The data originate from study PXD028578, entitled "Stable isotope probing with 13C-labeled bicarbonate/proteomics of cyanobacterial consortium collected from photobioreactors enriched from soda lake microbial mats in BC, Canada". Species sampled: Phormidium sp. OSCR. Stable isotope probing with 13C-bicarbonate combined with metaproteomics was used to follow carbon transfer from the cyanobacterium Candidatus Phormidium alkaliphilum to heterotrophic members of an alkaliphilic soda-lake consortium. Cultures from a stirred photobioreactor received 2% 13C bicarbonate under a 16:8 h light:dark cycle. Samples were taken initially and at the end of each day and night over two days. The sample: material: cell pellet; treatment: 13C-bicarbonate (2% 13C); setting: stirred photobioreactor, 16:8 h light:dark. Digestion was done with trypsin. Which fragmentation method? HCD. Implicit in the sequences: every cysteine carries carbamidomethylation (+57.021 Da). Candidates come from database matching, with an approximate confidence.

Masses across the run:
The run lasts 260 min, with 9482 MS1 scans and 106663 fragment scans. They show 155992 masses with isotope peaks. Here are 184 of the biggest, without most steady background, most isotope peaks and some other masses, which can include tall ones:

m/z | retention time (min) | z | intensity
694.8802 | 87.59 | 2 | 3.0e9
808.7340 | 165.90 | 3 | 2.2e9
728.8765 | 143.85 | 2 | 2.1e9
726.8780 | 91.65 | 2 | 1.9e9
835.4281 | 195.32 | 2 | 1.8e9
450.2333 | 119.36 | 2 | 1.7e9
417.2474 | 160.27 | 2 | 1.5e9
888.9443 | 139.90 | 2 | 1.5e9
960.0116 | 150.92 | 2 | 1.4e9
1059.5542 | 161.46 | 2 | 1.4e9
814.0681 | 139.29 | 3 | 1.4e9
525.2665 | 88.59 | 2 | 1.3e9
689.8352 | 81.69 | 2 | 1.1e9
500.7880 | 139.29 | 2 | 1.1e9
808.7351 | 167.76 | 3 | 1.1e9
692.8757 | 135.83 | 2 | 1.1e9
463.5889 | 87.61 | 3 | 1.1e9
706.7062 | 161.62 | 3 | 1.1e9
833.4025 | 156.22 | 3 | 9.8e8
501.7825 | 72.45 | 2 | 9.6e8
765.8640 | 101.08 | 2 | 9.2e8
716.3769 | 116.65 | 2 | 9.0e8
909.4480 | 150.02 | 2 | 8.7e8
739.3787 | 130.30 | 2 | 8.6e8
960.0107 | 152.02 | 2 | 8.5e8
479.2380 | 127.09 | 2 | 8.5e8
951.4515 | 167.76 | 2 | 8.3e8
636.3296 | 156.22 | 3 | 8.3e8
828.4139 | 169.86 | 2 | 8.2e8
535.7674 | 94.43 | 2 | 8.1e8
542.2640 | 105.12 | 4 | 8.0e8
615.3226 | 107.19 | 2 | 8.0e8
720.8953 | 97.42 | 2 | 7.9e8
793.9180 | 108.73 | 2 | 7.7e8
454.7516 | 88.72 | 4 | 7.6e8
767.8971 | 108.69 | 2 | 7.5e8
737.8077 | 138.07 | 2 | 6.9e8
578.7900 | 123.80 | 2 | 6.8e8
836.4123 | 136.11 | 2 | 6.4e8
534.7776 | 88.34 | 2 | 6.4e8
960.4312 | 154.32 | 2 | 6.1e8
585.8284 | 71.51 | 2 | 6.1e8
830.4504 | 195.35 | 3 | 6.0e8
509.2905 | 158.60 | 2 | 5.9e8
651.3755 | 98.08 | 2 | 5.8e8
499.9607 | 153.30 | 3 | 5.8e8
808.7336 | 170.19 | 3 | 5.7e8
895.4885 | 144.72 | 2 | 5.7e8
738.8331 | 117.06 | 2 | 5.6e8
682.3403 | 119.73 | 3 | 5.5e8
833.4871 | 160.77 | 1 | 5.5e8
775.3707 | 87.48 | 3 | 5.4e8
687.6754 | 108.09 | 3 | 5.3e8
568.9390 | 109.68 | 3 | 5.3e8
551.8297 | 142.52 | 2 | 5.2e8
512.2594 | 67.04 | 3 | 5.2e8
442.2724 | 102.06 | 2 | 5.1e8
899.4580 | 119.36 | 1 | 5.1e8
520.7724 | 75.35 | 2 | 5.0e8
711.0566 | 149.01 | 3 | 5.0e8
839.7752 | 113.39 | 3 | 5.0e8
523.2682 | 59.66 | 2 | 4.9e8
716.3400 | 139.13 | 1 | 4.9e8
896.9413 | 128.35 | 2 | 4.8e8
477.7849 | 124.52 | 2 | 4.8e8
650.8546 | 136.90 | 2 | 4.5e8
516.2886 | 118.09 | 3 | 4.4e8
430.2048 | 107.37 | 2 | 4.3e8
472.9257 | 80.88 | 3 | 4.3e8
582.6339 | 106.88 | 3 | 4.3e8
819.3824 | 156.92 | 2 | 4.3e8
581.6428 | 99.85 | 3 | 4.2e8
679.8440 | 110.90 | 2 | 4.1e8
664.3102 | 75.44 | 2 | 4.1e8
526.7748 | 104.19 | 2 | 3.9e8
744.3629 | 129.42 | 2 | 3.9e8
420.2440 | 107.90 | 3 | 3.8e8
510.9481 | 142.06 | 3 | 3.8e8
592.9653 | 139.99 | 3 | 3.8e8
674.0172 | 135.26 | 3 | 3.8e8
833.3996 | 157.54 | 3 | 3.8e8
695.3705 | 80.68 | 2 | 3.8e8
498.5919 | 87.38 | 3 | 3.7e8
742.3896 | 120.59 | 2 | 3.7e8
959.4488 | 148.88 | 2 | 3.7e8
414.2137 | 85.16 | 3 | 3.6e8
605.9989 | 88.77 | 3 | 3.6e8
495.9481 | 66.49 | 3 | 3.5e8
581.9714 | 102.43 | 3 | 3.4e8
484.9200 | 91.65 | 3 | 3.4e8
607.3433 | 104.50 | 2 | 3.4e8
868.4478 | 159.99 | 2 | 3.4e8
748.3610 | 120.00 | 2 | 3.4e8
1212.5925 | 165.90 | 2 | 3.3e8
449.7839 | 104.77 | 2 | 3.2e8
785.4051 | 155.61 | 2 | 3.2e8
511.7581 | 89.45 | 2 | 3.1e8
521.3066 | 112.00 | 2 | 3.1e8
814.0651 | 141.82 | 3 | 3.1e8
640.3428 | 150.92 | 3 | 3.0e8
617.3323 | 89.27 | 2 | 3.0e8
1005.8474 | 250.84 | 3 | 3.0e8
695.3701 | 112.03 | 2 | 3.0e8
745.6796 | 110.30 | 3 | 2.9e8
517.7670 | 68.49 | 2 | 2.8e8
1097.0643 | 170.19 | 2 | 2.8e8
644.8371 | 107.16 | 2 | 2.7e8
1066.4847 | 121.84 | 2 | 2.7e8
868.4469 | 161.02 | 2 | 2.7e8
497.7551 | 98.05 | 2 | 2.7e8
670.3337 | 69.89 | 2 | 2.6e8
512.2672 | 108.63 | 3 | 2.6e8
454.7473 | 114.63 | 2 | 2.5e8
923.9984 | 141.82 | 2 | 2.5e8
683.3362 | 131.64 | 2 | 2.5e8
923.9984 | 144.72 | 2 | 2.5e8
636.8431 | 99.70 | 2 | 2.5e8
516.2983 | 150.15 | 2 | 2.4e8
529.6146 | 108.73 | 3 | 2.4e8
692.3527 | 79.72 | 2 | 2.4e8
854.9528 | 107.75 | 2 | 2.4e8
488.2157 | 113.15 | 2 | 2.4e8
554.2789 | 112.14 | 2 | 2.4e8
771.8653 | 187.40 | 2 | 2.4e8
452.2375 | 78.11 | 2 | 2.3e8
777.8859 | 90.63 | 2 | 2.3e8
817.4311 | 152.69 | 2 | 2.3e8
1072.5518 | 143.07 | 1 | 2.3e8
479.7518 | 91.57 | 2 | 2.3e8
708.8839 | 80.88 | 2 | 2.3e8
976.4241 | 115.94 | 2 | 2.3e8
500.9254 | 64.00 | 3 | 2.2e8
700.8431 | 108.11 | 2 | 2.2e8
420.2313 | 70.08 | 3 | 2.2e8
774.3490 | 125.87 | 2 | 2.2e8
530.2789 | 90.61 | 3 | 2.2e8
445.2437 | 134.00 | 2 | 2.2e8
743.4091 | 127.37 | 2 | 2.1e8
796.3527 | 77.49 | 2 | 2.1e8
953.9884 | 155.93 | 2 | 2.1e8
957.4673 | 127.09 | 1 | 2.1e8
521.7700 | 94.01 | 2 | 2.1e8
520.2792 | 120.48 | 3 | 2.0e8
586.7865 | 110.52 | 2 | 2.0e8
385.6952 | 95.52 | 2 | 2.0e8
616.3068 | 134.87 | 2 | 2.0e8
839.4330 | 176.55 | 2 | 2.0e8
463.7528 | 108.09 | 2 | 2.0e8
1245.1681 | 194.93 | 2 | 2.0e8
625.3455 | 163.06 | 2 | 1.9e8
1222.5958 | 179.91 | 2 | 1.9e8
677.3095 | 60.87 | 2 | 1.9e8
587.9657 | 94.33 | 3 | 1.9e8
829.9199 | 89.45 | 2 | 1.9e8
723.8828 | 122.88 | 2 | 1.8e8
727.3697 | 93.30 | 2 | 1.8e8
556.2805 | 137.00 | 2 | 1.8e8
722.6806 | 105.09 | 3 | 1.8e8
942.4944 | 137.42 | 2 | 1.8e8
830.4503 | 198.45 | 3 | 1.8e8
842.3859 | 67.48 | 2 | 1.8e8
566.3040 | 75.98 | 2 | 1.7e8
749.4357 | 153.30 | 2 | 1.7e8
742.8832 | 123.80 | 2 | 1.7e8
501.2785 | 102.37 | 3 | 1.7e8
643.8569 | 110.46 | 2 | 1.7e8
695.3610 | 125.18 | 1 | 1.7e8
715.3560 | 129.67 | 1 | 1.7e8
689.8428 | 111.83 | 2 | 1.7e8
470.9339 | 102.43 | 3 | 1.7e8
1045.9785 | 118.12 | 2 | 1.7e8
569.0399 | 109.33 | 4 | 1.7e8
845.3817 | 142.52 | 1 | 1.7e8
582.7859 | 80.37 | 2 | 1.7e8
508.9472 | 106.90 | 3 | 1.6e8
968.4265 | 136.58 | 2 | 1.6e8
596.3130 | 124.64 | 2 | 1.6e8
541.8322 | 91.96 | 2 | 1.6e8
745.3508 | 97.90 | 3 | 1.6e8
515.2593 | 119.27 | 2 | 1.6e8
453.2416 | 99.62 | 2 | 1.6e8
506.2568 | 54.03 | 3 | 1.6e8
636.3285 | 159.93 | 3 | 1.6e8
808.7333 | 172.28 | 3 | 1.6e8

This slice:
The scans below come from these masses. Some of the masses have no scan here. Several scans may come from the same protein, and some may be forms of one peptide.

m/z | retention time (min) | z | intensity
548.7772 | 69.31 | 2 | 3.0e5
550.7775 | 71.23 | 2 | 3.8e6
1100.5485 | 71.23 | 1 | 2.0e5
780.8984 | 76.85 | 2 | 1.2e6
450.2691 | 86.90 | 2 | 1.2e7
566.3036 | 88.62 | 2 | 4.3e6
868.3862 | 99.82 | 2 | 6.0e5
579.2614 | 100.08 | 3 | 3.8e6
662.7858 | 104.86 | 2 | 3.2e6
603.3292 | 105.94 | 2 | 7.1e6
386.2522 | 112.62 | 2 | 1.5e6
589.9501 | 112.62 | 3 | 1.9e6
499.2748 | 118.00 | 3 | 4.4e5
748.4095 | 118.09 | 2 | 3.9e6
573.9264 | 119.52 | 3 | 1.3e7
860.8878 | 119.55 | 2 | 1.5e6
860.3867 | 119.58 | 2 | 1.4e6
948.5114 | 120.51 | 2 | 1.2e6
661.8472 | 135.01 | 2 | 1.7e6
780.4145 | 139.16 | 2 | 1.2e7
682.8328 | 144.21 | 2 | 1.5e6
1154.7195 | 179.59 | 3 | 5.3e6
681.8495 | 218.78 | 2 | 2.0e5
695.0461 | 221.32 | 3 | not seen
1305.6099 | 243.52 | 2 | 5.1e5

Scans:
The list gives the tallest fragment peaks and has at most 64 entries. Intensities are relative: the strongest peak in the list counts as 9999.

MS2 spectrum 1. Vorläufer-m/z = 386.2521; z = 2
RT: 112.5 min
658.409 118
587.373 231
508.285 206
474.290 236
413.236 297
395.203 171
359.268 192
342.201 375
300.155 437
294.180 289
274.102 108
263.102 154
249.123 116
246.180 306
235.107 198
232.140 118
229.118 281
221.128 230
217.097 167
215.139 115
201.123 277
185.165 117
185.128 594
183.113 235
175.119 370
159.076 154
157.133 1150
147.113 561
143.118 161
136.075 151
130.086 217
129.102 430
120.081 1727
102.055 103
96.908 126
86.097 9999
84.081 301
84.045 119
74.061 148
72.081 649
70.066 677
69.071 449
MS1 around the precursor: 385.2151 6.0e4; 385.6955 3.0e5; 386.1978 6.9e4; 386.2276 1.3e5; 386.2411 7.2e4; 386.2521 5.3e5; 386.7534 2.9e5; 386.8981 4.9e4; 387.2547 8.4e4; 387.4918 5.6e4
What it could be:
- IAIDLVK, 0.45
- LAVELVK, 0.45
Peak labels (top candidate): 147.113 [y1 +K]; 246.180 [y2 +V]; 359.268 [y3 +L]; 474.290 [y4 +D]; 587.373 [y5 +I]; 658.409 [y6 +A]; 185.128 [b2 +IA]; 413.236 [b4 +ID]; 129.102 [y1-H2O]; 130.086 [y1-NH3]; 157.133 [a2]; 201.123 [internal ID-CO]; 229.118 [internal ID]; 300.155 [internal AID]; 342.201 [internal IDL]; 72.081 [V immonium]; 84.081 [K-NH3 immonium]; 86.097 [L/I immonium]

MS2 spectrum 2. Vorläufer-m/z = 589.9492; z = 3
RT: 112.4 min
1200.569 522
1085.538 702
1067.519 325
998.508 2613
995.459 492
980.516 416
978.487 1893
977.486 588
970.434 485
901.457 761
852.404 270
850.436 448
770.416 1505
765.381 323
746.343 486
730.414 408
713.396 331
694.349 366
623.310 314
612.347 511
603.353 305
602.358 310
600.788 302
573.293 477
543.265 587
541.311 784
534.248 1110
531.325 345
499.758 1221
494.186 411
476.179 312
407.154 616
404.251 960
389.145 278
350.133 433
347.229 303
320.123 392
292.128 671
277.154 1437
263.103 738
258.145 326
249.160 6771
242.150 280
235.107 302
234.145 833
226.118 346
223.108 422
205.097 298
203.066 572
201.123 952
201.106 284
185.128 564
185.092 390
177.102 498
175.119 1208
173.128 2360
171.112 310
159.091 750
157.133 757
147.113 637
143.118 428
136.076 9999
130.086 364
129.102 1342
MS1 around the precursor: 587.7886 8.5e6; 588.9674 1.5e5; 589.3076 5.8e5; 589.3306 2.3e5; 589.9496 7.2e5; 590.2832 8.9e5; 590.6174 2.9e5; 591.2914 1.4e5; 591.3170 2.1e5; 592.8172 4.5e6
What it could be:
- YLSGFDSPMGTAHGLSK, 0.99
Peak labels: 147.113 [y1 +K]; 234.145 [y2 +S]; 347.229 [y3 +L]; 404.251 [y4 +G]; 541.311 [y5 +H]; 612.347 [y6 +A]; 713.396 [y7 +T]; 770.416 [y8 +G]; 901.457 [y9 +M]; 998.508 [y10 +P]; 499.758 [y10++]; 1085.538 [y11 +S]; 1200.569 [y12 +D]; 600.788 [y12++]; 746.343 [y15++ +SGF]; 277.154 [b2 +YL]; 129.102 [y1-H2O]; 130.086 [y1-NH3]; 249.160 [a2]; 143.118 [internal GL-CO]; 171.112 [internal GL]; 173.128 [internal LS-CO]; 177.102 [internal GF-CO]; 185.092 [internal SP]; 201.123 [internal LS]; 203.066 [internal DS]; 205.097 [internal GF]; 235.107 [internal FD-CO]; 258.145 [internal LSG]; 263.103 [internal FD]; 292.128 [internal SGF]; 320.123 [internal GFD]; 350.133 [internal FDS]; 407.154 [internal SGFD]; 136.076 [Y immonium]

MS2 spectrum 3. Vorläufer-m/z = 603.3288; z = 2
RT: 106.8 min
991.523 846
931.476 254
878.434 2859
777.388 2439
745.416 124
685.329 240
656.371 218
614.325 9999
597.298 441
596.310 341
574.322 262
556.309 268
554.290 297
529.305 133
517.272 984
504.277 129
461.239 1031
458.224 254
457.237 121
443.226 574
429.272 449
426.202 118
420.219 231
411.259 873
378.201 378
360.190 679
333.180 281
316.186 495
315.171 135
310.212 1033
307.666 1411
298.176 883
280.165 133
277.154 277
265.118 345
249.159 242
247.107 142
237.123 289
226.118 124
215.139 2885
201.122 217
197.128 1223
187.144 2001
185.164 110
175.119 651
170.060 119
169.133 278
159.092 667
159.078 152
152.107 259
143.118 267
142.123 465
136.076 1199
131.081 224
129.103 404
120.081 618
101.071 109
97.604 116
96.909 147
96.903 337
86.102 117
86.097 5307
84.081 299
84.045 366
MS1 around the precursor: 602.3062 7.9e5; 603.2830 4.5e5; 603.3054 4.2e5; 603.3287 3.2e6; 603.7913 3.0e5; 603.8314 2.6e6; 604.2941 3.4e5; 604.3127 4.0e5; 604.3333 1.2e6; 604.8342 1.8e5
What it could be:
- LTITYPPSTGR, 0.99
Peak labels: 175.119 [y1 +R]; 420.219 [y4 +STG]; 517.272 [y5 +P]; 614.325 [y6 +P]; 307.666 [y6++]; 777.388 [y7 +Y]; 878.434 [y8 +T]; 991.523 [y9 +I]; 215.139 [b2 +LT]; 429.272 [b4 +IT]; 596.310 [y6-H2O]; 597.298 [y6-NH3]; 197.128 [b2-H2O]; 310.212 [b3-H2O]; 411.259 [b4-H2O]; 574.322 [b5-H2O]; 187.144 [a2]; 131.081 [internal TG-CO]; 159.078 [internal TG]; 237.123 [internal TY-CO]; 247.107 [internal TY-H2O]; 265.118 [internal TY]; 298.176 [internal TIT-H2O]; 316.186 [internal TIT]; 360.190 [internal ITY-H2O]; 378.201 [internal ITY]; 86.097 [L/I immonium]; 136.076 [Y immonium]

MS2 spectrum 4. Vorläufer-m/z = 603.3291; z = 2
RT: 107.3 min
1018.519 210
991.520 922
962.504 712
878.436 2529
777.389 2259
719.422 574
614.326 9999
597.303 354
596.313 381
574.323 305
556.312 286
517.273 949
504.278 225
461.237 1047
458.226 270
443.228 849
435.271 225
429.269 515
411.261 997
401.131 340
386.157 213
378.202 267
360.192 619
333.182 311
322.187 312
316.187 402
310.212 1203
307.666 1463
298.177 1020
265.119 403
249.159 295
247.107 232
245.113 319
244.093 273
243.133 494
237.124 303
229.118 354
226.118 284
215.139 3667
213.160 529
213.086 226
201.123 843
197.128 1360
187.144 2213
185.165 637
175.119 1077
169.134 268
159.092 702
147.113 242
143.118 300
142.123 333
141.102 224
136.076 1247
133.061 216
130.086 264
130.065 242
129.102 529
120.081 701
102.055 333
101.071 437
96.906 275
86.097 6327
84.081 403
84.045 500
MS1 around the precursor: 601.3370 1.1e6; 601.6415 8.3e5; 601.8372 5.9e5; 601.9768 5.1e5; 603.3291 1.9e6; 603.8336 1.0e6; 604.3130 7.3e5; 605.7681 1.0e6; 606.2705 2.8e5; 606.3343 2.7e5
Same precursor as scan 3. Shared peaks include that scan's b4, y1, y5, y6, y6++, y7, y8 and y9.
What it could be:
- LTITYPPSTGR, 0.99
Peak labels: 175.119 [y1 +R]; 517.273 [y5]; 614.326 [y6 +P]; 307.666 [y6++]; 777.389 [y7 +Y]; 878.436 [y8 +T]; 991.520 [y9 +I]; 215.139 [b2 +LT]; 429.269 [b4 +IT]; 596.313 [y6-H2O]; 597.303 [y6-NH3]; 197.128 [b2-H2O]; 310.212 [b3-H2O]; 411.261 [b4-H2O]; 574.323 [b5-H2O]; 187.144 [a2]; 237.124 [internal TY-CO]; 247.107 [internal TY-H2O]; 265.119 [internal TY]; 298.177 [internal TIT-H2O]; 316.187 [internal TIT]; 360.192 [internal ITY-H2O]; 378.202 [internal ITY]; 86.097 [L/I immonium]; 136.076 [Y immonium]

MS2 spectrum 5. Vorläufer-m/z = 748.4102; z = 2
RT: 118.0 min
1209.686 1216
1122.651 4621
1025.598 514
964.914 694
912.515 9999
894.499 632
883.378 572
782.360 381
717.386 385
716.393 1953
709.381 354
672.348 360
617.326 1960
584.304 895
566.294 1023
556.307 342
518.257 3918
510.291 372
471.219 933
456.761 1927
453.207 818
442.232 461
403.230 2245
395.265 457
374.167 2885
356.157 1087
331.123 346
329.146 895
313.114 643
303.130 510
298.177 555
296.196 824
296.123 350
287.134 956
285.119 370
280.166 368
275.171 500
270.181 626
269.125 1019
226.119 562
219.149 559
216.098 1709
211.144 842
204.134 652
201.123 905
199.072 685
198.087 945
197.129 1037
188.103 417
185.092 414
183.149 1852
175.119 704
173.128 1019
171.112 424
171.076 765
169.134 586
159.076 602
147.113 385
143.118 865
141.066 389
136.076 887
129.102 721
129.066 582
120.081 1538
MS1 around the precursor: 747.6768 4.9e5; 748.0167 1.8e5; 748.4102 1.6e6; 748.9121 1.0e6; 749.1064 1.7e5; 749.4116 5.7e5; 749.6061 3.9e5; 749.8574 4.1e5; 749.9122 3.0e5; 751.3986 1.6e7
What it could be:
- ASQSPIPVVVN[+0.9840]GAAGK, 0.99
Peak labels: 147.113 [y1 +K]; 204.134 [y2 +G]; 275.171 [y3 +A]; 403.230 [y5 +GA]; 518.257 [y6 +N[+0.9840]]; 617.326 [y7 +V]; 716.393 [y8 +V]; 912.515 [y10 +PV]; 456.761 [y10++]; 1025.598 [y11 +I]; 1122.651 [y12 +P]; 1209.686 [y13 +S]; 159.076 [b2 +AS]; 287.134 [b3 +Q]; 374.167 [b4 +S]; 471.219 [b5 +P]; 584.304 [b6 +I]; 129.102 [y1-H2O]; 141.066 [b2-H2O]; 269.125 [b3-H2O]; 356.157 [b4-H2O]; 453.207 [b5-H2O]; 566.294 [b6-H2O]; 556.307 [a6]; 129.066 [internal GA]; 169.134 [internal PV-CO]; 183.149 [internal PI-CO]; 185.092 [internal SP]; 188.103 [internal SQ-CO]; 197.129 [internal PV]; 198.087 [internal SQ-H2O]; 211.144 [internal PI]; 216.098 [internal SQ]; 280.166 [internal SPI-H2O]; 285.119 [internal SQS-H2O]; 296.196 [internal PVV]; 298.177 [internal SPI]; 303.130 [internal SQS]; 395.265 [internal PVVV]; 510.291 [internal PVVVN[+0.9840]]

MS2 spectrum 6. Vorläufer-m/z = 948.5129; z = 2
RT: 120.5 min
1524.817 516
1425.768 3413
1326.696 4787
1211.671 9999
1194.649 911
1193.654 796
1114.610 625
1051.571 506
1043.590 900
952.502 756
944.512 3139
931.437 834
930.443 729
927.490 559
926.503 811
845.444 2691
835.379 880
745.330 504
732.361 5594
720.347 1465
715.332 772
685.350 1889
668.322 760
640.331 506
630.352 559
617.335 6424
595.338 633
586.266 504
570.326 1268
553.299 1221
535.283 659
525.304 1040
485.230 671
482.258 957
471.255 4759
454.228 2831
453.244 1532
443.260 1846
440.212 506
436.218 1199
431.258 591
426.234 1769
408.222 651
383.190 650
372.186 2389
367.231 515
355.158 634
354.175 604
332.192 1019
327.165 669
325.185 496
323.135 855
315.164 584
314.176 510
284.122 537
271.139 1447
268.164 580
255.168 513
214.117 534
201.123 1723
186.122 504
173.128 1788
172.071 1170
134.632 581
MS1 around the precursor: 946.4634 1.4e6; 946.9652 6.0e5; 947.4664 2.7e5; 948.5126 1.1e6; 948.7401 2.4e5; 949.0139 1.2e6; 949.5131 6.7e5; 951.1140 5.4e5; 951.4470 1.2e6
What it could be:
- SLGNVVDPAVVINGGNNQK as its M+1 isotope, 0.60
- SLGNVVDPAVVIN[+0.9840]GGNNQK, 0.15
Peak labels (top candidate): 201.123 [b2 +SL]; 372.186 [b4 +GN]; 471.255 [b5 +V]; 570.326 [b6 +V]; 685.350 [b7 +D]; 952.502 [b10 +PAV]; 1051.571 [b11 +V]; 354.175 [b4-H2O]; 355.158 [b4-NH3]; 453.244 [b5-H2O]; 454.228 [b5-NH3]; 553.299 [b6-NH3]; 668.322 [b7-NH3]; 173.128 [a2]; 443.260 [a5]; 268.164 [internal PAV]; 271.139 [internal GNV]; 284.122 [internal DPA]; 367.231 [internal PAVV]; 383.190 [internal VDPA]

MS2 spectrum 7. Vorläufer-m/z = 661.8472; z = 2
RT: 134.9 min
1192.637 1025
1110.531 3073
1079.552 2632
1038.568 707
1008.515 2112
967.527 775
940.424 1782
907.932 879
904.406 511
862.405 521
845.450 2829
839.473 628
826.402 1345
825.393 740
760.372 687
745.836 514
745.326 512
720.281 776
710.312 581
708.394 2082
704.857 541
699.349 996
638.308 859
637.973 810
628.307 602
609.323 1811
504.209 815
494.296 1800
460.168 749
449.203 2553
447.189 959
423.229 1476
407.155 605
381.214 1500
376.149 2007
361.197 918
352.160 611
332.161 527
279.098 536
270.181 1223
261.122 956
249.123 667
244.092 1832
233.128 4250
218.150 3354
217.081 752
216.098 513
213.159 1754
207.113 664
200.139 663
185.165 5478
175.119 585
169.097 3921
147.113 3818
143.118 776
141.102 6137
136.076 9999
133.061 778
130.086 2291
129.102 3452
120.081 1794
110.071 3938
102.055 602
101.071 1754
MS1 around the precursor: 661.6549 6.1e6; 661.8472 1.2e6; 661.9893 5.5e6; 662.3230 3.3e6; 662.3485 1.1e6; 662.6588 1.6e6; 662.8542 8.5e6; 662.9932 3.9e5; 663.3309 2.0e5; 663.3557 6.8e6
What it could be:
- IVGIDFSEESVK, 0.90
Peak labels: 147.113 [y1 +K]; 825.393 [y7]; 940.424 [y8 +D]; 1110.531 [y10 +GI]; 213.159 [b2 +IV]; 270.181 [b3 +G]; 129.102 [y1-H2O]; 130.086 [y1-NH3]; 185.165 [a2]; 102.055 [E immonium]; 120.081 [F immonium]

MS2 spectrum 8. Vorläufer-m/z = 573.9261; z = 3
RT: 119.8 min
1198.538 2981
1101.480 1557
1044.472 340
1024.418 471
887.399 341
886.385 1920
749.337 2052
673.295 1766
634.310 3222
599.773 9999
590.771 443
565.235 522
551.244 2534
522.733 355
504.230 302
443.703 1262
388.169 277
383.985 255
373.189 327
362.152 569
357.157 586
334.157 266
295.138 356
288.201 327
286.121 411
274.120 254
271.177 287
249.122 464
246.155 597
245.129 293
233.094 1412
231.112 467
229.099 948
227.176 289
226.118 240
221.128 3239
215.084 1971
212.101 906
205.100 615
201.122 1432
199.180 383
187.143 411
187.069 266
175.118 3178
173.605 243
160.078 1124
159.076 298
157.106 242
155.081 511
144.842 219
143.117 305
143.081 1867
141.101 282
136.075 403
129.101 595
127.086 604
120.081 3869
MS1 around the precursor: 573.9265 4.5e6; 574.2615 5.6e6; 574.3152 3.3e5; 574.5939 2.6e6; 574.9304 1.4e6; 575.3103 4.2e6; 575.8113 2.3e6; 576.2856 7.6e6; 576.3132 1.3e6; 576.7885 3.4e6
What it could be:
- AAMTFPGGTHDCWIR, 0.90
Peak labels: 175.118 [y1 +R]; 288.201 [y2 +I]; 634.310 [y4 +CW]; 749.337 [y5 +D]; 886.385 [y6 +H]; 443.703 [y6++]; 1044.472 [y8 +GT]; 522.733 [y8++]; 1101.480 [y9 +G]; 551.244 [y9++]; 1198.538 [y10 +P]; 599.773 [y10++]; 143.081 [b2 +AA]; 274.120 [b3 +M]; 157.106 [y1-H2O]; 271.177 [y2-NH3]; 590.771 [y10-H2O++]; 357.157 [b4-H2O]; 504.230 [b5-H2O]; 127.086 [internal PG-CO]; 155.081 [internal PG]; 159.076 [internal GT]; 205.100 [internal MT-CO]; 212.101 [internal PGG]; 215.084 [internal MT-H2O]; 221.128 [internal TF-CO]; 231.112 [internal TF-H2O]; 233.094 [internal MT]; 245.129 [internal FP]; 249.122 [internal TF]; 565.235 [internal PGGTHD]; 120.081 [F immonium]

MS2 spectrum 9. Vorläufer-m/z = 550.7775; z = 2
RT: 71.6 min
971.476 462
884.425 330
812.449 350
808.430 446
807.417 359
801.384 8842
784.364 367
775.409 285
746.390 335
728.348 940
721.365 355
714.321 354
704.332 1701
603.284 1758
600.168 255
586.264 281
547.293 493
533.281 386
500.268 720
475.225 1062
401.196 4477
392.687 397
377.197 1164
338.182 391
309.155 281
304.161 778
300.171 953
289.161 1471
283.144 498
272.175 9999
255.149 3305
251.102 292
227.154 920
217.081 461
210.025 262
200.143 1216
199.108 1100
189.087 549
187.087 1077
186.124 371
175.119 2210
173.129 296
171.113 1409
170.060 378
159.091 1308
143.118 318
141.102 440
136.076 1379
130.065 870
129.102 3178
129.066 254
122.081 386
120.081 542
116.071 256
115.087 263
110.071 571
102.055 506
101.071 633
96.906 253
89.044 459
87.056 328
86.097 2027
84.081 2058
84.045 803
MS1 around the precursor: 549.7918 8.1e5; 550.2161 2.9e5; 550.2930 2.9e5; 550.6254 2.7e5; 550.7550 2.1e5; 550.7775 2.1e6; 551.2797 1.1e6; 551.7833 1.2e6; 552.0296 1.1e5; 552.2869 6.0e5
What it could be:
- WIPTQGENR, 0.99
Peak labels: 175.119 [y1 +R]; 289.161 [y2 +N]; 475.225 [y4 +GE]; 603.284 [y5 +Q]; 704.332 [y6 +T]; 801.384 [y7 +P]; 401.196 [y7++]; 300.171 [b2 +WI]; 784.364 [y7-NH3]; 392.687 [y7-NH3++]; 272.175 [a2]; 171.113 [internal PT-CO]; 199.108 [internal PT]; 84.045 [E-H2O immonium]; 86.097 [L/I immonium]; 87.056 [N immonium]; 101.071 [Q immonium]; 102.055 [E immonium]; 159.091 [W immonium]

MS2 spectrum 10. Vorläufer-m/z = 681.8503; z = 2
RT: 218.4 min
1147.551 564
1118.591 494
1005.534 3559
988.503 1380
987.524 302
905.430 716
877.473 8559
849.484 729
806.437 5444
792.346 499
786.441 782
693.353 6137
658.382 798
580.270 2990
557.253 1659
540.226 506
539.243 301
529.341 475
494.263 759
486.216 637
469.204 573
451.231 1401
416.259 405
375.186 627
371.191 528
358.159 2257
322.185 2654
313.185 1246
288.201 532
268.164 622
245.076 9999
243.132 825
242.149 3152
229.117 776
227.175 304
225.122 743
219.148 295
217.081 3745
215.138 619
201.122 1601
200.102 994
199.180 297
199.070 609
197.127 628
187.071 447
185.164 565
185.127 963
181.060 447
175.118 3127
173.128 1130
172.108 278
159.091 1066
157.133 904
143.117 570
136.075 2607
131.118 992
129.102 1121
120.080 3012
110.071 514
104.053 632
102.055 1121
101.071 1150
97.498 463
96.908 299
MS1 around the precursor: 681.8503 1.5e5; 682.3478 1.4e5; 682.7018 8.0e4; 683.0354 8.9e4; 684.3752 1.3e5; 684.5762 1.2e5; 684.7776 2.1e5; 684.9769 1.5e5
What it could be:
- DELQAILEEFR, 0.99
Peak labels: 175.118 [y1 +R]; 322.185 [y2 +F]; 451.231 [y3 +E]; 580.270 [y4 +E]; 693.353 [y5 +L]; 806.437 [y6 +I]; 877.473 [y7 +A]; 1005.534 [y8 +Q]; 245.076 [b2 +DE]; 358.159 [b3 +L]; 486.216 [b4 +Q]; 557.253 [b5 +A]; 987.524 [y8-H2O]; 988.503 [y8-NH3]; 494.263 [y8-H2O++]; 539.243 [b5-H2O]; 540.226 [b5-NH3]; 217.081 [a2]; 157.133 [internal AI-CO]; 172.108 [internal QA-CO]; 185.127 [internal AI]; 199.180 [internal IL-CO]; 200.102 [internal QA]; 215.138 [internal EL-CO]; 225.122 [internal EL-H2O]; 227.175 [internal IL]; 242.149 [internal LQ]; 243.132 [internal EL]; 313.185 [internal LQA]; 371.191 [internal ELQ]; 101.071 [Q immonium]; 102.055 [E immonium]; 120.080 [F immonium]

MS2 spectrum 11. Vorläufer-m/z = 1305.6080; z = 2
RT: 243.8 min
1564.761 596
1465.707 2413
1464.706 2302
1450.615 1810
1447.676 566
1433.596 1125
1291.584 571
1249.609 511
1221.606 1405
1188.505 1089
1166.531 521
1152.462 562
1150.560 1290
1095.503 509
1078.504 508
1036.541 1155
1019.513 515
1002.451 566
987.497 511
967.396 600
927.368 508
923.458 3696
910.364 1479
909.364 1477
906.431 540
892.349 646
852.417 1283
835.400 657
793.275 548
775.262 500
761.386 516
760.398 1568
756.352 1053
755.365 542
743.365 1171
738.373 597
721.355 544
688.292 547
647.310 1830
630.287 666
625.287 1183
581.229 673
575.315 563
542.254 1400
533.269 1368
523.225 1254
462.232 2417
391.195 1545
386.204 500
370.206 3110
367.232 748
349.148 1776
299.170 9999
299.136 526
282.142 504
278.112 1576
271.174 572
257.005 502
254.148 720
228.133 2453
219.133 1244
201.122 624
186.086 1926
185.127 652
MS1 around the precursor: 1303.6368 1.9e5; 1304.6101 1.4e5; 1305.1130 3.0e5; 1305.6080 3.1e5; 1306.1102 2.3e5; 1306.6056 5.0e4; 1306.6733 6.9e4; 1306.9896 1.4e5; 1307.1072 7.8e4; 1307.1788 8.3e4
What it could be: unassigned

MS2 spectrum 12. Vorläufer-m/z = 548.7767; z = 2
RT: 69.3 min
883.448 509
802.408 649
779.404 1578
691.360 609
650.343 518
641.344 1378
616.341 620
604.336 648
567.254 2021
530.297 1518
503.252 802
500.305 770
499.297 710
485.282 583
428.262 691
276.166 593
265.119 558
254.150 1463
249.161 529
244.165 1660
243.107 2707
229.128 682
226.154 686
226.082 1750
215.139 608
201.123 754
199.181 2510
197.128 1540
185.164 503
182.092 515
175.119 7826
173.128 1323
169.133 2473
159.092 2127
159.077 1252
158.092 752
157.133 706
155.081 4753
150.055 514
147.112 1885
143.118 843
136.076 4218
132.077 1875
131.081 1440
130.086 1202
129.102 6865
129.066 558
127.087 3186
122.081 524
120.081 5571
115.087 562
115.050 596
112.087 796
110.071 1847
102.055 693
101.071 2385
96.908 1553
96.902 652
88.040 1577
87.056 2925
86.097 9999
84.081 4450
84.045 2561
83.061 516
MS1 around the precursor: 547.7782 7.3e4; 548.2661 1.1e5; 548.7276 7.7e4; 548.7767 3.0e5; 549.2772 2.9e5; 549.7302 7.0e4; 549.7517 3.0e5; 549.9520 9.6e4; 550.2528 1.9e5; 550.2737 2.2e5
What it could be:
- GPVYIGSM[+15.9949]TR, 0.50
Peak labels: 175.119 [y1 +R]; 276.166 [y2 +T]; 567.254 [y5 +GSM[+15.9949]]; 155.081 [b2 +GP]; 254.150 [b3 +V]; 530.297 [b5 +YI]; 158.092 [y1-NH3]; 616.341 [y6-CH4SO]; 779.404 [y7-CH4SO]; 127.087 [a2]; 226.154 [a3]; 86.097 [L/I immonium]; 112.087 [R-NH3 immonium]; 136.076 [Y immonium]

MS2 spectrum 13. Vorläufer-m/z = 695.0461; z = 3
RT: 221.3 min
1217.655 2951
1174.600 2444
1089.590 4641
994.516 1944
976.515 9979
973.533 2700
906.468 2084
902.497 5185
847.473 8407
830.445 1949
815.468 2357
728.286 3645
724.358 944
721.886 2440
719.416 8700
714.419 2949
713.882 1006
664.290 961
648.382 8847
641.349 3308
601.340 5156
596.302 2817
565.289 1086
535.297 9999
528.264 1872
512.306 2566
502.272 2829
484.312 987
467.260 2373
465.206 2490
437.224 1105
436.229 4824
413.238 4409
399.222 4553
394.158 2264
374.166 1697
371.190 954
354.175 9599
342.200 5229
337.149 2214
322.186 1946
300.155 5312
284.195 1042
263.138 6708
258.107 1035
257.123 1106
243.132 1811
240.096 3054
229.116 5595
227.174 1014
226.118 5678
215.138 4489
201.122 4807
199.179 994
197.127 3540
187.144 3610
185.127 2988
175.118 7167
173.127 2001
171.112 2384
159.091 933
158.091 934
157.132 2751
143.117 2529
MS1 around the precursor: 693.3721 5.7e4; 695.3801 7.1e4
What it could be: unknown

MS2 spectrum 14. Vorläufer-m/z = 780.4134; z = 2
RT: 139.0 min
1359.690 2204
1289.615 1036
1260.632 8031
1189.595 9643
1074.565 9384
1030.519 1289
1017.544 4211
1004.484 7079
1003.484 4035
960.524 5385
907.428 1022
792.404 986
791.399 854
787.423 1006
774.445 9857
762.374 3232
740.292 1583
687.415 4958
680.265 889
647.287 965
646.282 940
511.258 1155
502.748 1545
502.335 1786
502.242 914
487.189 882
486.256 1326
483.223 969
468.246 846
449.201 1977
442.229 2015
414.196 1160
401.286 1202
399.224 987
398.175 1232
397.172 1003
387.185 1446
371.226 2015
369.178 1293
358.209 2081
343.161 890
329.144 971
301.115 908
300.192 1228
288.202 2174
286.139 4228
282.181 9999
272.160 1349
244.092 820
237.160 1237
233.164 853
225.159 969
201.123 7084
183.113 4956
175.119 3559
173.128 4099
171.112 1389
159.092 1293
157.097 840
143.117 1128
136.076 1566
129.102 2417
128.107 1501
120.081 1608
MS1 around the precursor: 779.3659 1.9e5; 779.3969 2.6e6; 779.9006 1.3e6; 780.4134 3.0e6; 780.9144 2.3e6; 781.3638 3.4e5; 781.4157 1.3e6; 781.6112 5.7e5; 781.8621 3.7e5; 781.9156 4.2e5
What it could be:
- VTVADGGWSGQTLLR, 0.99
Peak labels: 175.119 [y1 +R]; 288.202 [y2 +L]; 401.286 [y3 +L]; 502.335 [y4 +T]; 687.415 [y6 +GQ]; 774.445 [y7 +S]; 960.524 [y8 +W]; 1017.544 [y9 +G]; 1074.565 [y10 +G]; 1189.595 [y11 +D]; 1260.632 [y12 +A]; 1359.690 [y13 +V]; 201.123 [b2 +VT]; 300.192 [b3 +V]; 371.226 [b4 +A]; 486.256 [b5 +D]; 183.113 [b2-H2O]; 282.181 [b3-H2O]; 468.246 [b5-H2O]; 173.128 [a2]; 143.117 [internal VA-CO]; 171.112 [internal VA]; 244.092 [internal ADG]; 272.160 [internal TVA]; 286.139 [internal VAD]; 301.115 [internal ADGG]; 343.161 [internal VADG]; 387.185 [internal TVAD]; 159.092 [W immonium]

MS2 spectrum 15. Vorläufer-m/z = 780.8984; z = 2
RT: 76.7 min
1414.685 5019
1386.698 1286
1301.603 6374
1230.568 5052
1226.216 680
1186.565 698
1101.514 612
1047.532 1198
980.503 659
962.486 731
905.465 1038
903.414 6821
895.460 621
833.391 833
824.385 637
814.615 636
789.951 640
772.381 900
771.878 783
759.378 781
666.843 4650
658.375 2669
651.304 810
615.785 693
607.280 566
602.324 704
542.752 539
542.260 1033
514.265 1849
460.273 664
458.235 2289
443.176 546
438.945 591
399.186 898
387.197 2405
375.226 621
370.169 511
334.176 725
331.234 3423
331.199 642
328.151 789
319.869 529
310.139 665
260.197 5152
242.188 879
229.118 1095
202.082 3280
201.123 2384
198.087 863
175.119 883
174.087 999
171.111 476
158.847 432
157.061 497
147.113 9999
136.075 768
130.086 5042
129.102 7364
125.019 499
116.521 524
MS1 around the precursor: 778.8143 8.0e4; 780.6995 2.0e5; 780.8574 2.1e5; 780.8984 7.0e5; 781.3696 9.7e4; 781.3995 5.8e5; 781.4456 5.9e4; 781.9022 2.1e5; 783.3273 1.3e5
What it could be:
- VEERPYEPTEALK, 0.99
Peak labels: 147.113 [y1 +K]; 260.197 [y2 +L]; 331.234 [y3 +A]; 460.273 [y4 +E]; 658.375 [y6 +PT]; 1047.532 [y9 +PYE]; 602.324 [y10++ +R]; 666.843 [y11++ +E]; 229.118 [b2 +VE]; 514.265 [b4 +ER]; 903.414 [b7 +PYE]; 1101.514 [b9 +PT]; 1230.568 [b10 +E]; 615.785 [b10++]; 1301.603 [b11 +A]; 651.304 [b11++]; 1414.685 [b12 +L]; 129.102 [y1-H2O]; 130.086 [y1-NH3]; 242.188 [y2-H2O]; 542.260 [b9-H2O++]; 542.752 [b9-NH3++]; 201.123 [a2]; 772.381 [parent-NH3++]; 310.139 [internal EPT-H2O]; 328.151 [internal EPT]; 399.186 [internal PTEA]; 136.075 [Y immonium]

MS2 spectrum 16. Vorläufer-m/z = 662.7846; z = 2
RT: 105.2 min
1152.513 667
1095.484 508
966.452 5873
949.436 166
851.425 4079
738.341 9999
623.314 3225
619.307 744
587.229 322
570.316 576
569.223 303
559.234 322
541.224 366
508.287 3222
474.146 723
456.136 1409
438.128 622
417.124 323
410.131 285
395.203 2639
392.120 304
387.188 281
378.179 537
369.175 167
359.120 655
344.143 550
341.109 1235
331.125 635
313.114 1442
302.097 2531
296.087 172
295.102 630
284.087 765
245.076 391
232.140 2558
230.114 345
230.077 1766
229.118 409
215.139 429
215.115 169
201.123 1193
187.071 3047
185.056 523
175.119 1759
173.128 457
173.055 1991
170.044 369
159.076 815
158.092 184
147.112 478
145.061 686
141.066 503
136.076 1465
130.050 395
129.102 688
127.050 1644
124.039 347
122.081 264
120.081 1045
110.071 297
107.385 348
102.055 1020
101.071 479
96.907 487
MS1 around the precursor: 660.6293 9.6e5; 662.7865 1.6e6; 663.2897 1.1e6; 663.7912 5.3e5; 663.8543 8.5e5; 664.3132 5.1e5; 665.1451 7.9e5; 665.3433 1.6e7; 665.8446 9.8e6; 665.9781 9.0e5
What it could be:
- GDGEDIDDLYGR, 0.99
Peak labels: 175.119 [y1 +R]; 232.140 [y2 +G]; 395.203 [y3 +Y]; 508.287 [y4 +L]; 623.314 [y5 +D]; 738.341 [y6 +D]; 851.425 [y7 +I]; 966.452 [y8 +D]; 1095.484 [y9 +E]; 1152.513 [y10 +G]; 173.055 [b2 +GD]; 230.077 [b3 +G]; 359.120 [b4 +E]; 474.146 [b5 +D]; 587.229 [b6 +I]; 158.092 [y1-NH3]; 215.115 [y2-NH3]; 378.179 [y3-NH3]; 341.109 [b4-H2O]; 456.136 [b5-H2O]; 569.223 [b6-H2O]; 145.061 [a2]; 331.125 [a4]; 559.234 [a6]; 159.076 [internal GE-CO]; 187.071 [internal GE]; 201.123 [internal DI-CO]; 229.118 [internal DI]; 245.076 [internal ED]; 284.087 [internal DGE-H2O]; 302.097 [internal DGE]; 344.143 [internal DID]; 417.124 [internal DGED]; 102.055 [E immonium]; 136.076 [Y immonium]

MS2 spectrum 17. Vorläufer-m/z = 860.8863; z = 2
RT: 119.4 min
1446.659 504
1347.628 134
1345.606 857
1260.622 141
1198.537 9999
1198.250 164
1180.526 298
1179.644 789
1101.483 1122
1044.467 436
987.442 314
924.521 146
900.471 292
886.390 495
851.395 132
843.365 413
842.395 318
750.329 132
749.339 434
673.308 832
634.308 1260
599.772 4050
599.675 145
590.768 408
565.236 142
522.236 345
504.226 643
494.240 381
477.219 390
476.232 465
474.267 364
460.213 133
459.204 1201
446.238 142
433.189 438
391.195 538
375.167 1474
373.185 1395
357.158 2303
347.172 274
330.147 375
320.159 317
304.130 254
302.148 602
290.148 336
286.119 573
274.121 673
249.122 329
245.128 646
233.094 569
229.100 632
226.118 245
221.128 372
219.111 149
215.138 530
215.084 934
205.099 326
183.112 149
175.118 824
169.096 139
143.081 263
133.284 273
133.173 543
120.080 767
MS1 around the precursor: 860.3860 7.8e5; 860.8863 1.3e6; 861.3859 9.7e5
What it could be:
- AAMTFPGGTHDCWIR as its M+1 isotope, 0.90
Peak labels: 175.118 [y1 +R]; 634.308 [y4 +CWI]; 749.339 [y5 +D]; 886.390 [y6 +H]; 987.442 [y7 +T]; 1044.467 [y8 +G]; 1101.483 [y9 +G]; 1198.537 [y10 +P]; 599.772 [y10++]; 1345.606 [y11 +F]; 673.308 [y11++]; 1446.659 [y12 +T]; 143.081 [b2 +AA]; 274.121 [b3 +M]; 375.167 [b4 +T]; 522.236 [b5 +F]; 1180.526 [y10-H2O]; 590.768 [y10-H2O++]; 357.158 [b4-H2O]; 504.226 [b5-H2O]; 477.219 [b10-H2O++]; 347.172 [a4]; 494.240 [a5]; 205.099 [internal MT-CO]; 215.084 [internal MT-H2O]; 221.128 [internal TF-CO]; 233.094 [internal MT]; 245.128 [internal FP]; 249.122 [internal TF]; 286.119 [internal AMT-H2O]; 302.148 [internal FPG]; 304.130 [internal AMT]; 565.236 [internal PGGTHD]; 120.080 [F immonium]

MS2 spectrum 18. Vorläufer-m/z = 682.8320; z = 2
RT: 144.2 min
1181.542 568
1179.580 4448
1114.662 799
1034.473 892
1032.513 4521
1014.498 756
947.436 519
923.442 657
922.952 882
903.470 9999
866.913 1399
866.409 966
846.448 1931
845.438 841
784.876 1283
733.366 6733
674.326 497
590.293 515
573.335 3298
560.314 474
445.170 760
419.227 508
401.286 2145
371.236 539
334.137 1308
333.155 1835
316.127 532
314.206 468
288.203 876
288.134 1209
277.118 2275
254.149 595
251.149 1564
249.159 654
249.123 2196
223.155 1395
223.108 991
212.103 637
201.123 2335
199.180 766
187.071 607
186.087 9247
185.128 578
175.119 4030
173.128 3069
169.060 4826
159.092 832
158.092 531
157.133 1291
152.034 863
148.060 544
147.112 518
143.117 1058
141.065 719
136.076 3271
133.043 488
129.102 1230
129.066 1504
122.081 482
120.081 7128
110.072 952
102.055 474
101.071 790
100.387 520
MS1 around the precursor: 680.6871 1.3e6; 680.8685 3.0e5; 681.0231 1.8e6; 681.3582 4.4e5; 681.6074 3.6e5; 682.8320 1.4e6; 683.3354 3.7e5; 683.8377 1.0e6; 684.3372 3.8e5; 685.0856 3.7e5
What it could be:
- GQFEGLCGDLLR, 0.99
Peak labels: 175.119 [y1 +R]; 288.203 [y2 +L]; 401.286 [y3 +L]; 573.335 [y5 +GD]; 733.366 [y6 +C]; 846.448 [y7 +L]; 903.470 [y8 +G]; 1032.513 [y9 +E]; 1179.580 [y10 +F]; 590.293 [y10++]; 186.087 [b2 +GQ]; 333.155 [b3 +F]; 1014.498 [y9-H2O]; 169.060 [b2-NH3]; 316.127 [b3-NH3]; 445.170 [b4-NH3]; 158.092 [a2]; 674.326 [parent-NH3++]; 187.071 [internal EG]; 249.123 [internal FE-CO]; 277.118 [internal FE]; 334.137 [internal FEG]; 101.071 [Q immonium]; 102.055 [E immonium]; 120.081 [F immonium]; 133.043 [C(cam) immonium]

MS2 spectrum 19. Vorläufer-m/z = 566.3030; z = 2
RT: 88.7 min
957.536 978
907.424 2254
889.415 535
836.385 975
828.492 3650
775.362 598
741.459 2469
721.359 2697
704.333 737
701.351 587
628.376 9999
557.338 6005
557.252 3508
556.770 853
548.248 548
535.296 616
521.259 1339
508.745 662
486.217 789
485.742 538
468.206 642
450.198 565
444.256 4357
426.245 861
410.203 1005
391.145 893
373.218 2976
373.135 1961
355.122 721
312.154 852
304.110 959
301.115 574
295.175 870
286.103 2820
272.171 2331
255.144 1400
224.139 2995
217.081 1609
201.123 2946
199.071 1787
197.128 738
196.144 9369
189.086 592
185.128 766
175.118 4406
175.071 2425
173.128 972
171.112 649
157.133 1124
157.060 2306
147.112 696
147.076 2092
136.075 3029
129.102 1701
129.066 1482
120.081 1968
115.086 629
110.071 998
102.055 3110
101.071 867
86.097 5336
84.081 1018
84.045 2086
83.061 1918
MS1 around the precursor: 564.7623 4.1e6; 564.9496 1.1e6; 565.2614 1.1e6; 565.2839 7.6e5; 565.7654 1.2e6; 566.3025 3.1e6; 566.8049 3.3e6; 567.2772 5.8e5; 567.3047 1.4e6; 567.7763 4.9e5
What it could be:
- SSESLALATPR, 0.99
Peak labels: 175.118 [y1 +R]; 272.171 [y2 +P]; 373.218 [y3 +T]; 444.256 [y4 +A]; 557.338 [y5 +L]; 628.376 [y6 +A]; 741.459 [y7 +L]; 828.492 [y8 +S]; 957.536 [y9 +E]; 175.071 [b2 +SS]; 304.110 [b3 +E]; 391.145 [b4 +S]; 255.144 [y2-NH3]; 426.245 [y4-H2O]; 157.060 [b2-H2O]; 286.103 [b3-H2O]; 373.135 [b4-H2O]; 486.217 [b5-H2O]; 557.252 [b6-H2O]; 147.076 [a2]; 157.133 [internal LA-CO]; 173.128 [internal SL-CO]; 185.128 [internal LA]; 189.086 [internal SE-CO]; 199.071 [internal SE-H2O]; 201.123 [internal SL]; 217.081 [internal SE]; 84.045 [E-H2O immonium]; 86.097 [L/I immonium]; 102.055 [E immonium]

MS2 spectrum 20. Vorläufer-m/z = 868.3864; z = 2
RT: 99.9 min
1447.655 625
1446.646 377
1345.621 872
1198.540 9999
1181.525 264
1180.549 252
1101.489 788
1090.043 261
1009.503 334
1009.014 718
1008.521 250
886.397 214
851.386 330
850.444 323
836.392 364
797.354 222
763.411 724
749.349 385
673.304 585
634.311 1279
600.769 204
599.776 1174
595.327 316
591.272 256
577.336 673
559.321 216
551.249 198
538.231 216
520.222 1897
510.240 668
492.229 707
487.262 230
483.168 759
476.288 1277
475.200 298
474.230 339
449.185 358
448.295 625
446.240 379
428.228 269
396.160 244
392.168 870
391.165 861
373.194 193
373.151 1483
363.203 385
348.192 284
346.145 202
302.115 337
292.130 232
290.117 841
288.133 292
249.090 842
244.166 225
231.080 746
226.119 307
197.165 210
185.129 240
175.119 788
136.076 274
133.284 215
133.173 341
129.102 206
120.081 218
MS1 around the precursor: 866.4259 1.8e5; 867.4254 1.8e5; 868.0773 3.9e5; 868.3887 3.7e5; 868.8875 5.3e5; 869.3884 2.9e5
Against scan 8, this peptide measures about 16.00 Da heavier. The peaks in common include that scan's y1, y4, y5, y6, y9, y9++, y10 and y10++. Shifted by that mass: scan 8's b3 to 290.117.
What it could be:
- AAM[+15.9949]TFPGGTHDCWIR, 0.99
Peak labels: 175.119 [y1 +R]; 634.311 [y4 +CWI]; 749.349 [y5 +D]; 886.397 [y6 +H]; 1101.489 [y9 +GGT]; 551.249 [y9++]; 1198.540 [y10 +P]; 599.776 [y10++]; 1345.621 [y11 +F]; 673.304 [y11++]; 1446.646 [y12 +T]; 797.354 [y13++ +M[+15.9949]]; 290.117 [b3 +AAM[+15.9949]]; 391.165 [b4 +T]; 538.231 [b5 +F]; 1180.549 [y10-H2O]; 1181.525 [y10-NH3]; 226.119 [b3-CH4SO]; 373.151 [b4-H2O]; 520.222 [b5-H2O]; 510.240 [a5]; 836.392 [parent-CH4SO++]; 231.080 [internal M[+15.9949]T-H2O]; 249.090 [internal M[+15.9949]T]; 396.160 [internal M[+15.9949]TF]; 120.081 [F immonium]; 1447.655 [y12 iso1]

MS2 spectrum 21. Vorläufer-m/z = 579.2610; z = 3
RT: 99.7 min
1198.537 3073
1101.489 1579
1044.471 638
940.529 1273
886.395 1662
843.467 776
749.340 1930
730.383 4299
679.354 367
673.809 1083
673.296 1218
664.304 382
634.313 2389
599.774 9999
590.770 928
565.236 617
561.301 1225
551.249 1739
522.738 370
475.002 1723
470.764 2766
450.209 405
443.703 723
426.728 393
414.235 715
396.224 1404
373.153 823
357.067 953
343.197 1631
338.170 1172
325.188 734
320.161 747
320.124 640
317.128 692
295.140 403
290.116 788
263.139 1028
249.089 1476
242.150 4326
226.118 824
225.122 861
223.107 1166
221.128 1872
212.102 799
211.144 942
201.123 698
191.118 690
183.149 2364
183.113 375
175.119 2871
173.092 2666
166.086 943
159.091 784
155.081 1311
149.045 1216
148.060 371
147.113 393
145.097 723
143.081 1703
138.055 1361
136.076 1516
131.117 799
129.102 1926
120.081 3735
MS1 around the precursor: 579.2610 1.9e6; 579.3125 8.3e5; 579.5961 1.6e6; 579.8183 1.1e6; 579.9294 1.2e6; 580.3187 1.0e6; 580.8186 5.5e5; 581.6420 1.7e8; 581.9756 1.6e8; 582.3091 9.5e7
The same neutral mass as scan 20, in a different charge state and at about the same time. Recurring here: scan 20's b3, y1, y4, y6, y9, y9++, y10 and y10++.
What it could be:
- AAM[+15.9949]TFPGGTHDCWIR, 0.99
Peak labels: 175.119 [y1 +R]; 634.313 [y4 +CWI]; 886.395 [y6 +HD]; 443.703 [y6++]; 1044.471 [y8 +GT]; 522.738 [y8++]; 1101.489 [y9 +G]; 551.249 [y9++]; 1198.537 [y10 +P]; 599.774 [y10++]; 143.081 [b2 +AA]; 290.116 [b3 +M[+15.9949]]; 590.770 [y10-H2O++]; 664.304 [y11-H2O++]; 226.118 [b3-CH4SO]; 373.153 [b4-H2O]; 155.081 [internal PG]; 212.102 [internal PGG]; 249.089 [internal M[+15.9949]T]; 320.124 [internal AM[+15.9949]T]; 450.209 [internal PGGTH]; 565.236 [internal PGGTHD]; 120.081 [F immonium]; 159.091 [W immonium]

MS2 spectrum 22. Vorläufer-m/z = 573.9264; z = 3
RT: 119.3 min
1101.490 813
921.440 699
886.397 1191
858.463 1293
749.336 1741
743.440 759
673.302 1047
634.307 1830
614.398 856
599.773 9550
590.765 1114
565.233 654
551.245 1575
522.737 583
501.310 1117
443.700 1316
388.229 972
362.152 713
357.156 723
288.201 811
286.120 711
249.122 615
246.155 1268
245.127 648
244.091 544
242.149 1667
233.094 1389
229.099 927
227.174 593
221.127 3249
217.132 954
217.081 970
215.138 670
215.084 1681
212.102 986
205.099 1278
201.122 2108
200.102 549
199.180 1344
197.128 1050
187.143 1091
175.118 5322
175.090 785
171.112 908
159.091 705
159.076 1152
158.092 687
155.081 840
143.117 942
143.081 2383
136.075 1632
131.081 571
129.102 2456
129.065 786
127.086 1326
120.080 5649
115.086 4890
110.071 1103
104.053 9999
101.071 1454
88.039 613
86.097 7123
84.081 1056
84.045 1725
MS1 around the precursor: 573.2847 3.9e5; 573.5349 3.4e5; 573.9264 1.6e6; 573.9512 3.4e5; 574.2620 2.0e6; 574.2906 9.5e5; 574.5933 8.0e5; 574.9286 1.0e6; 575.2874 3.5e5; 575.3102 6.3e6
The same precursor as scan 8. Shared peaks include scan 8's y4, y5, y6, y6++, y8++, y9, y9++ and y10++.
What it could be:
- AAMTFPGGTHDCWIR, 0.90
Peak labels: 175.118 [y1 +R]; 288.201 [y2 +I]; 634.307 [y4 +CW]; 749.336 [y5 +D]; 886.397 [y6 +H]; 443.700 [y6++]; 522.737 [y8++ +GT]; 1101.490 [y9 +G]; 551.245 [y9++]; 599.773 [y10++ +P]; 673.302 [y11++ +F]; 143.081 [b2 +AA]; 158.092 [y1-NH3]; 590.765 [y10-H2O++]; 357.156 [b4-H2O]; 115.086 [a2]; 127.086 [internal PG-CO]; 131.081 [internal GT-CO]; 155.081 [internal PG]; 159.076 [internal GT]; 205.099 [internal MT-CO]; 212.102 [internal PGG]; 215.084 [internal MT-H2O]; 217.132 [internal FP-CO]; 221.127 [internal TF-CO]; 233.094 [internal MT]; 245.127 [internal FP]; 249.122 [internal TF]; 565.233 [internal PGGTHD]; 86.097 [L/I immonium]; 88.039 [D immonium]; 104.053 [M immonium]; 110.071 [H immonium]; 120.080 [F immonium]; 159.091 [W immonium]

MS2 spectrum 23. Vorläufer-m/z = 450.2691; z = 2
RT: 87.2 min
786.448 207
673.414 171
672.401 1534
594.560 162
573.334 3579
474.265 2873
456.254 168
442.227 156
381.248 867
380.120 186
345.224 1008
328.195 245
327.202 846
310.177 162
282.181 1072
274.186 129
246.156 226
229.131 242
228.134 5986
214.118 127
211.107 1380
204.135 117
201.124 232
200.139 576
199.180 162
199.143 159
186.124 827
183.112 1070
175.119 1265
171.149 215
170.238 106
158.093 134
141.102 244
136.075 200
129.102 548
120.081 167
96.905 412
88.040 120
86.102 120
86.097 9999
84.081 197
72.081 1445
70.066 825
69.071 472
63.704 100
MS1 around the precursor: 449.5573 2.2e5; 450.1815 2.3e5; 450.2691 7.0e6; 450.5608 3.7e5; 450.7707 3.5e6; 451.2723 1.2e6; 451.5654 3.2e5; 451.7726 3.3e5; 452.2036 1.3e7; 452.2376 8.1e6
What it could be:
- INVVEVAR, 0.99
Peak labels: 175.119 [y1 +R]; 246.156 [y2 +A]; 345.224 [y3 +V]; 474.265 [y4 +E]; 573.334 [y5 +V]; 672.401 [y6 +V]; 786.448 [y7 +N]; 228.134 [b2 +IN]; 327.202 [b3 +V]; 158.093 [y1-NH3]; 229.131 [y2-NH3]; 328.195 [y3-NH3]; 456.254 [y4-H2O]; 211.107 [b2-NH3]; 310.177 [b3-NH3]; 200.139 [a2]; 171.149 [internal VV-CO]; 186.124 [internal NV-CO]; 199.143 [internal VV]; 214.118 [internal NV]; 442.227 [internal NVVE]; 72.081 [V immonium]; 86.097 [L/I immonium]

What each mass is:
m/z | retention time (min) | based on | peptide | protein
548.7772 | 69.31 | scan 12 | GPVYIGSM[+15.9949]TR (uncertain) | -
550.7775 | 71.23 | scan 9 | WIPTQGENR | -
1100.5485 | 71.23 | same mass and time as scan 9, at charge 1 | WIPTQGENR | -
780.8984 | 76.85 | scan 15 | VEERPYEPTEALK | -
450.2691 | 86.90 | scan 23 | INVVEVAR | -
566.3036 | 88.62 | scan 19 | SSESLALATPR | -
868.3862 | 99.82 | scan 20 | AAM[+15.9949]TFPGGTHDCWIR | -
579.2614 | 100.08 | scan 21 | AAM[+15.9949]TFPGGTHDCWIR | -
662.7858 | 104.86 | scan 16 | GDGEDIDDLYGR | -
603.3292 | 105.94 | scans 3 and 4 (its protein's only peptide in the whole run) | LTITYPPSTGR | Peroxidase (A0A1U7JA40) (rests on one peptide)
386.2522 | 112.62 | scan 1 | IAIDLVK (only a guess) | -
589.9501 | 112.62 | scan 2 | YLSGFDSPMGTAHGLSK | -
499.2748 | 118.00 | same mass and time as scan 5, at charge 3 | ASQSPIPVVVN[+0.9840]GAAGK | -
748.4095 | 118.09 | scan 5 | ASQSPIPVVVN[+0.9840]GAAGK | -
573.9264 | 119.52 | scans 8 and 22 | AAMTFPGGTHDCWIR | -
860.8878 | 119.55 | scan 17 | AAMTFPGGTHDCWIR as its M+1 isotope | -
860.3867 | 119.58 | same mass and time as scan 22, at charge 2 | AAMTFPGGTHDCWIR | -
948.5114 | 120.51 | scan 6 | SLGNVVDPAVVINGGNNQK as its M+1 isotope (uncertain) | -
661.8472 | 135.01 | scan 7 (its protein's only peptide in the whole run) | IVGIDFSEESVK | Methyltransferase type 12 (K9VB49) (rests on one peptide)
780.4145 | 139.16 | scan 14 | VTVADGGWSGQTLLR | -
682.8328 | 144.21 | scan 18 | GQFEGLCGDLLR | -
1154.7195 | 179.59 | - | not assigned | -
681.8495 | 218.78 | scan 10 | DELQAILEEFR | -
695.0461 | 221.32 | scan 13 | not assigned | -
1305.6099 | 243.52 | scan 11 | not assigned | -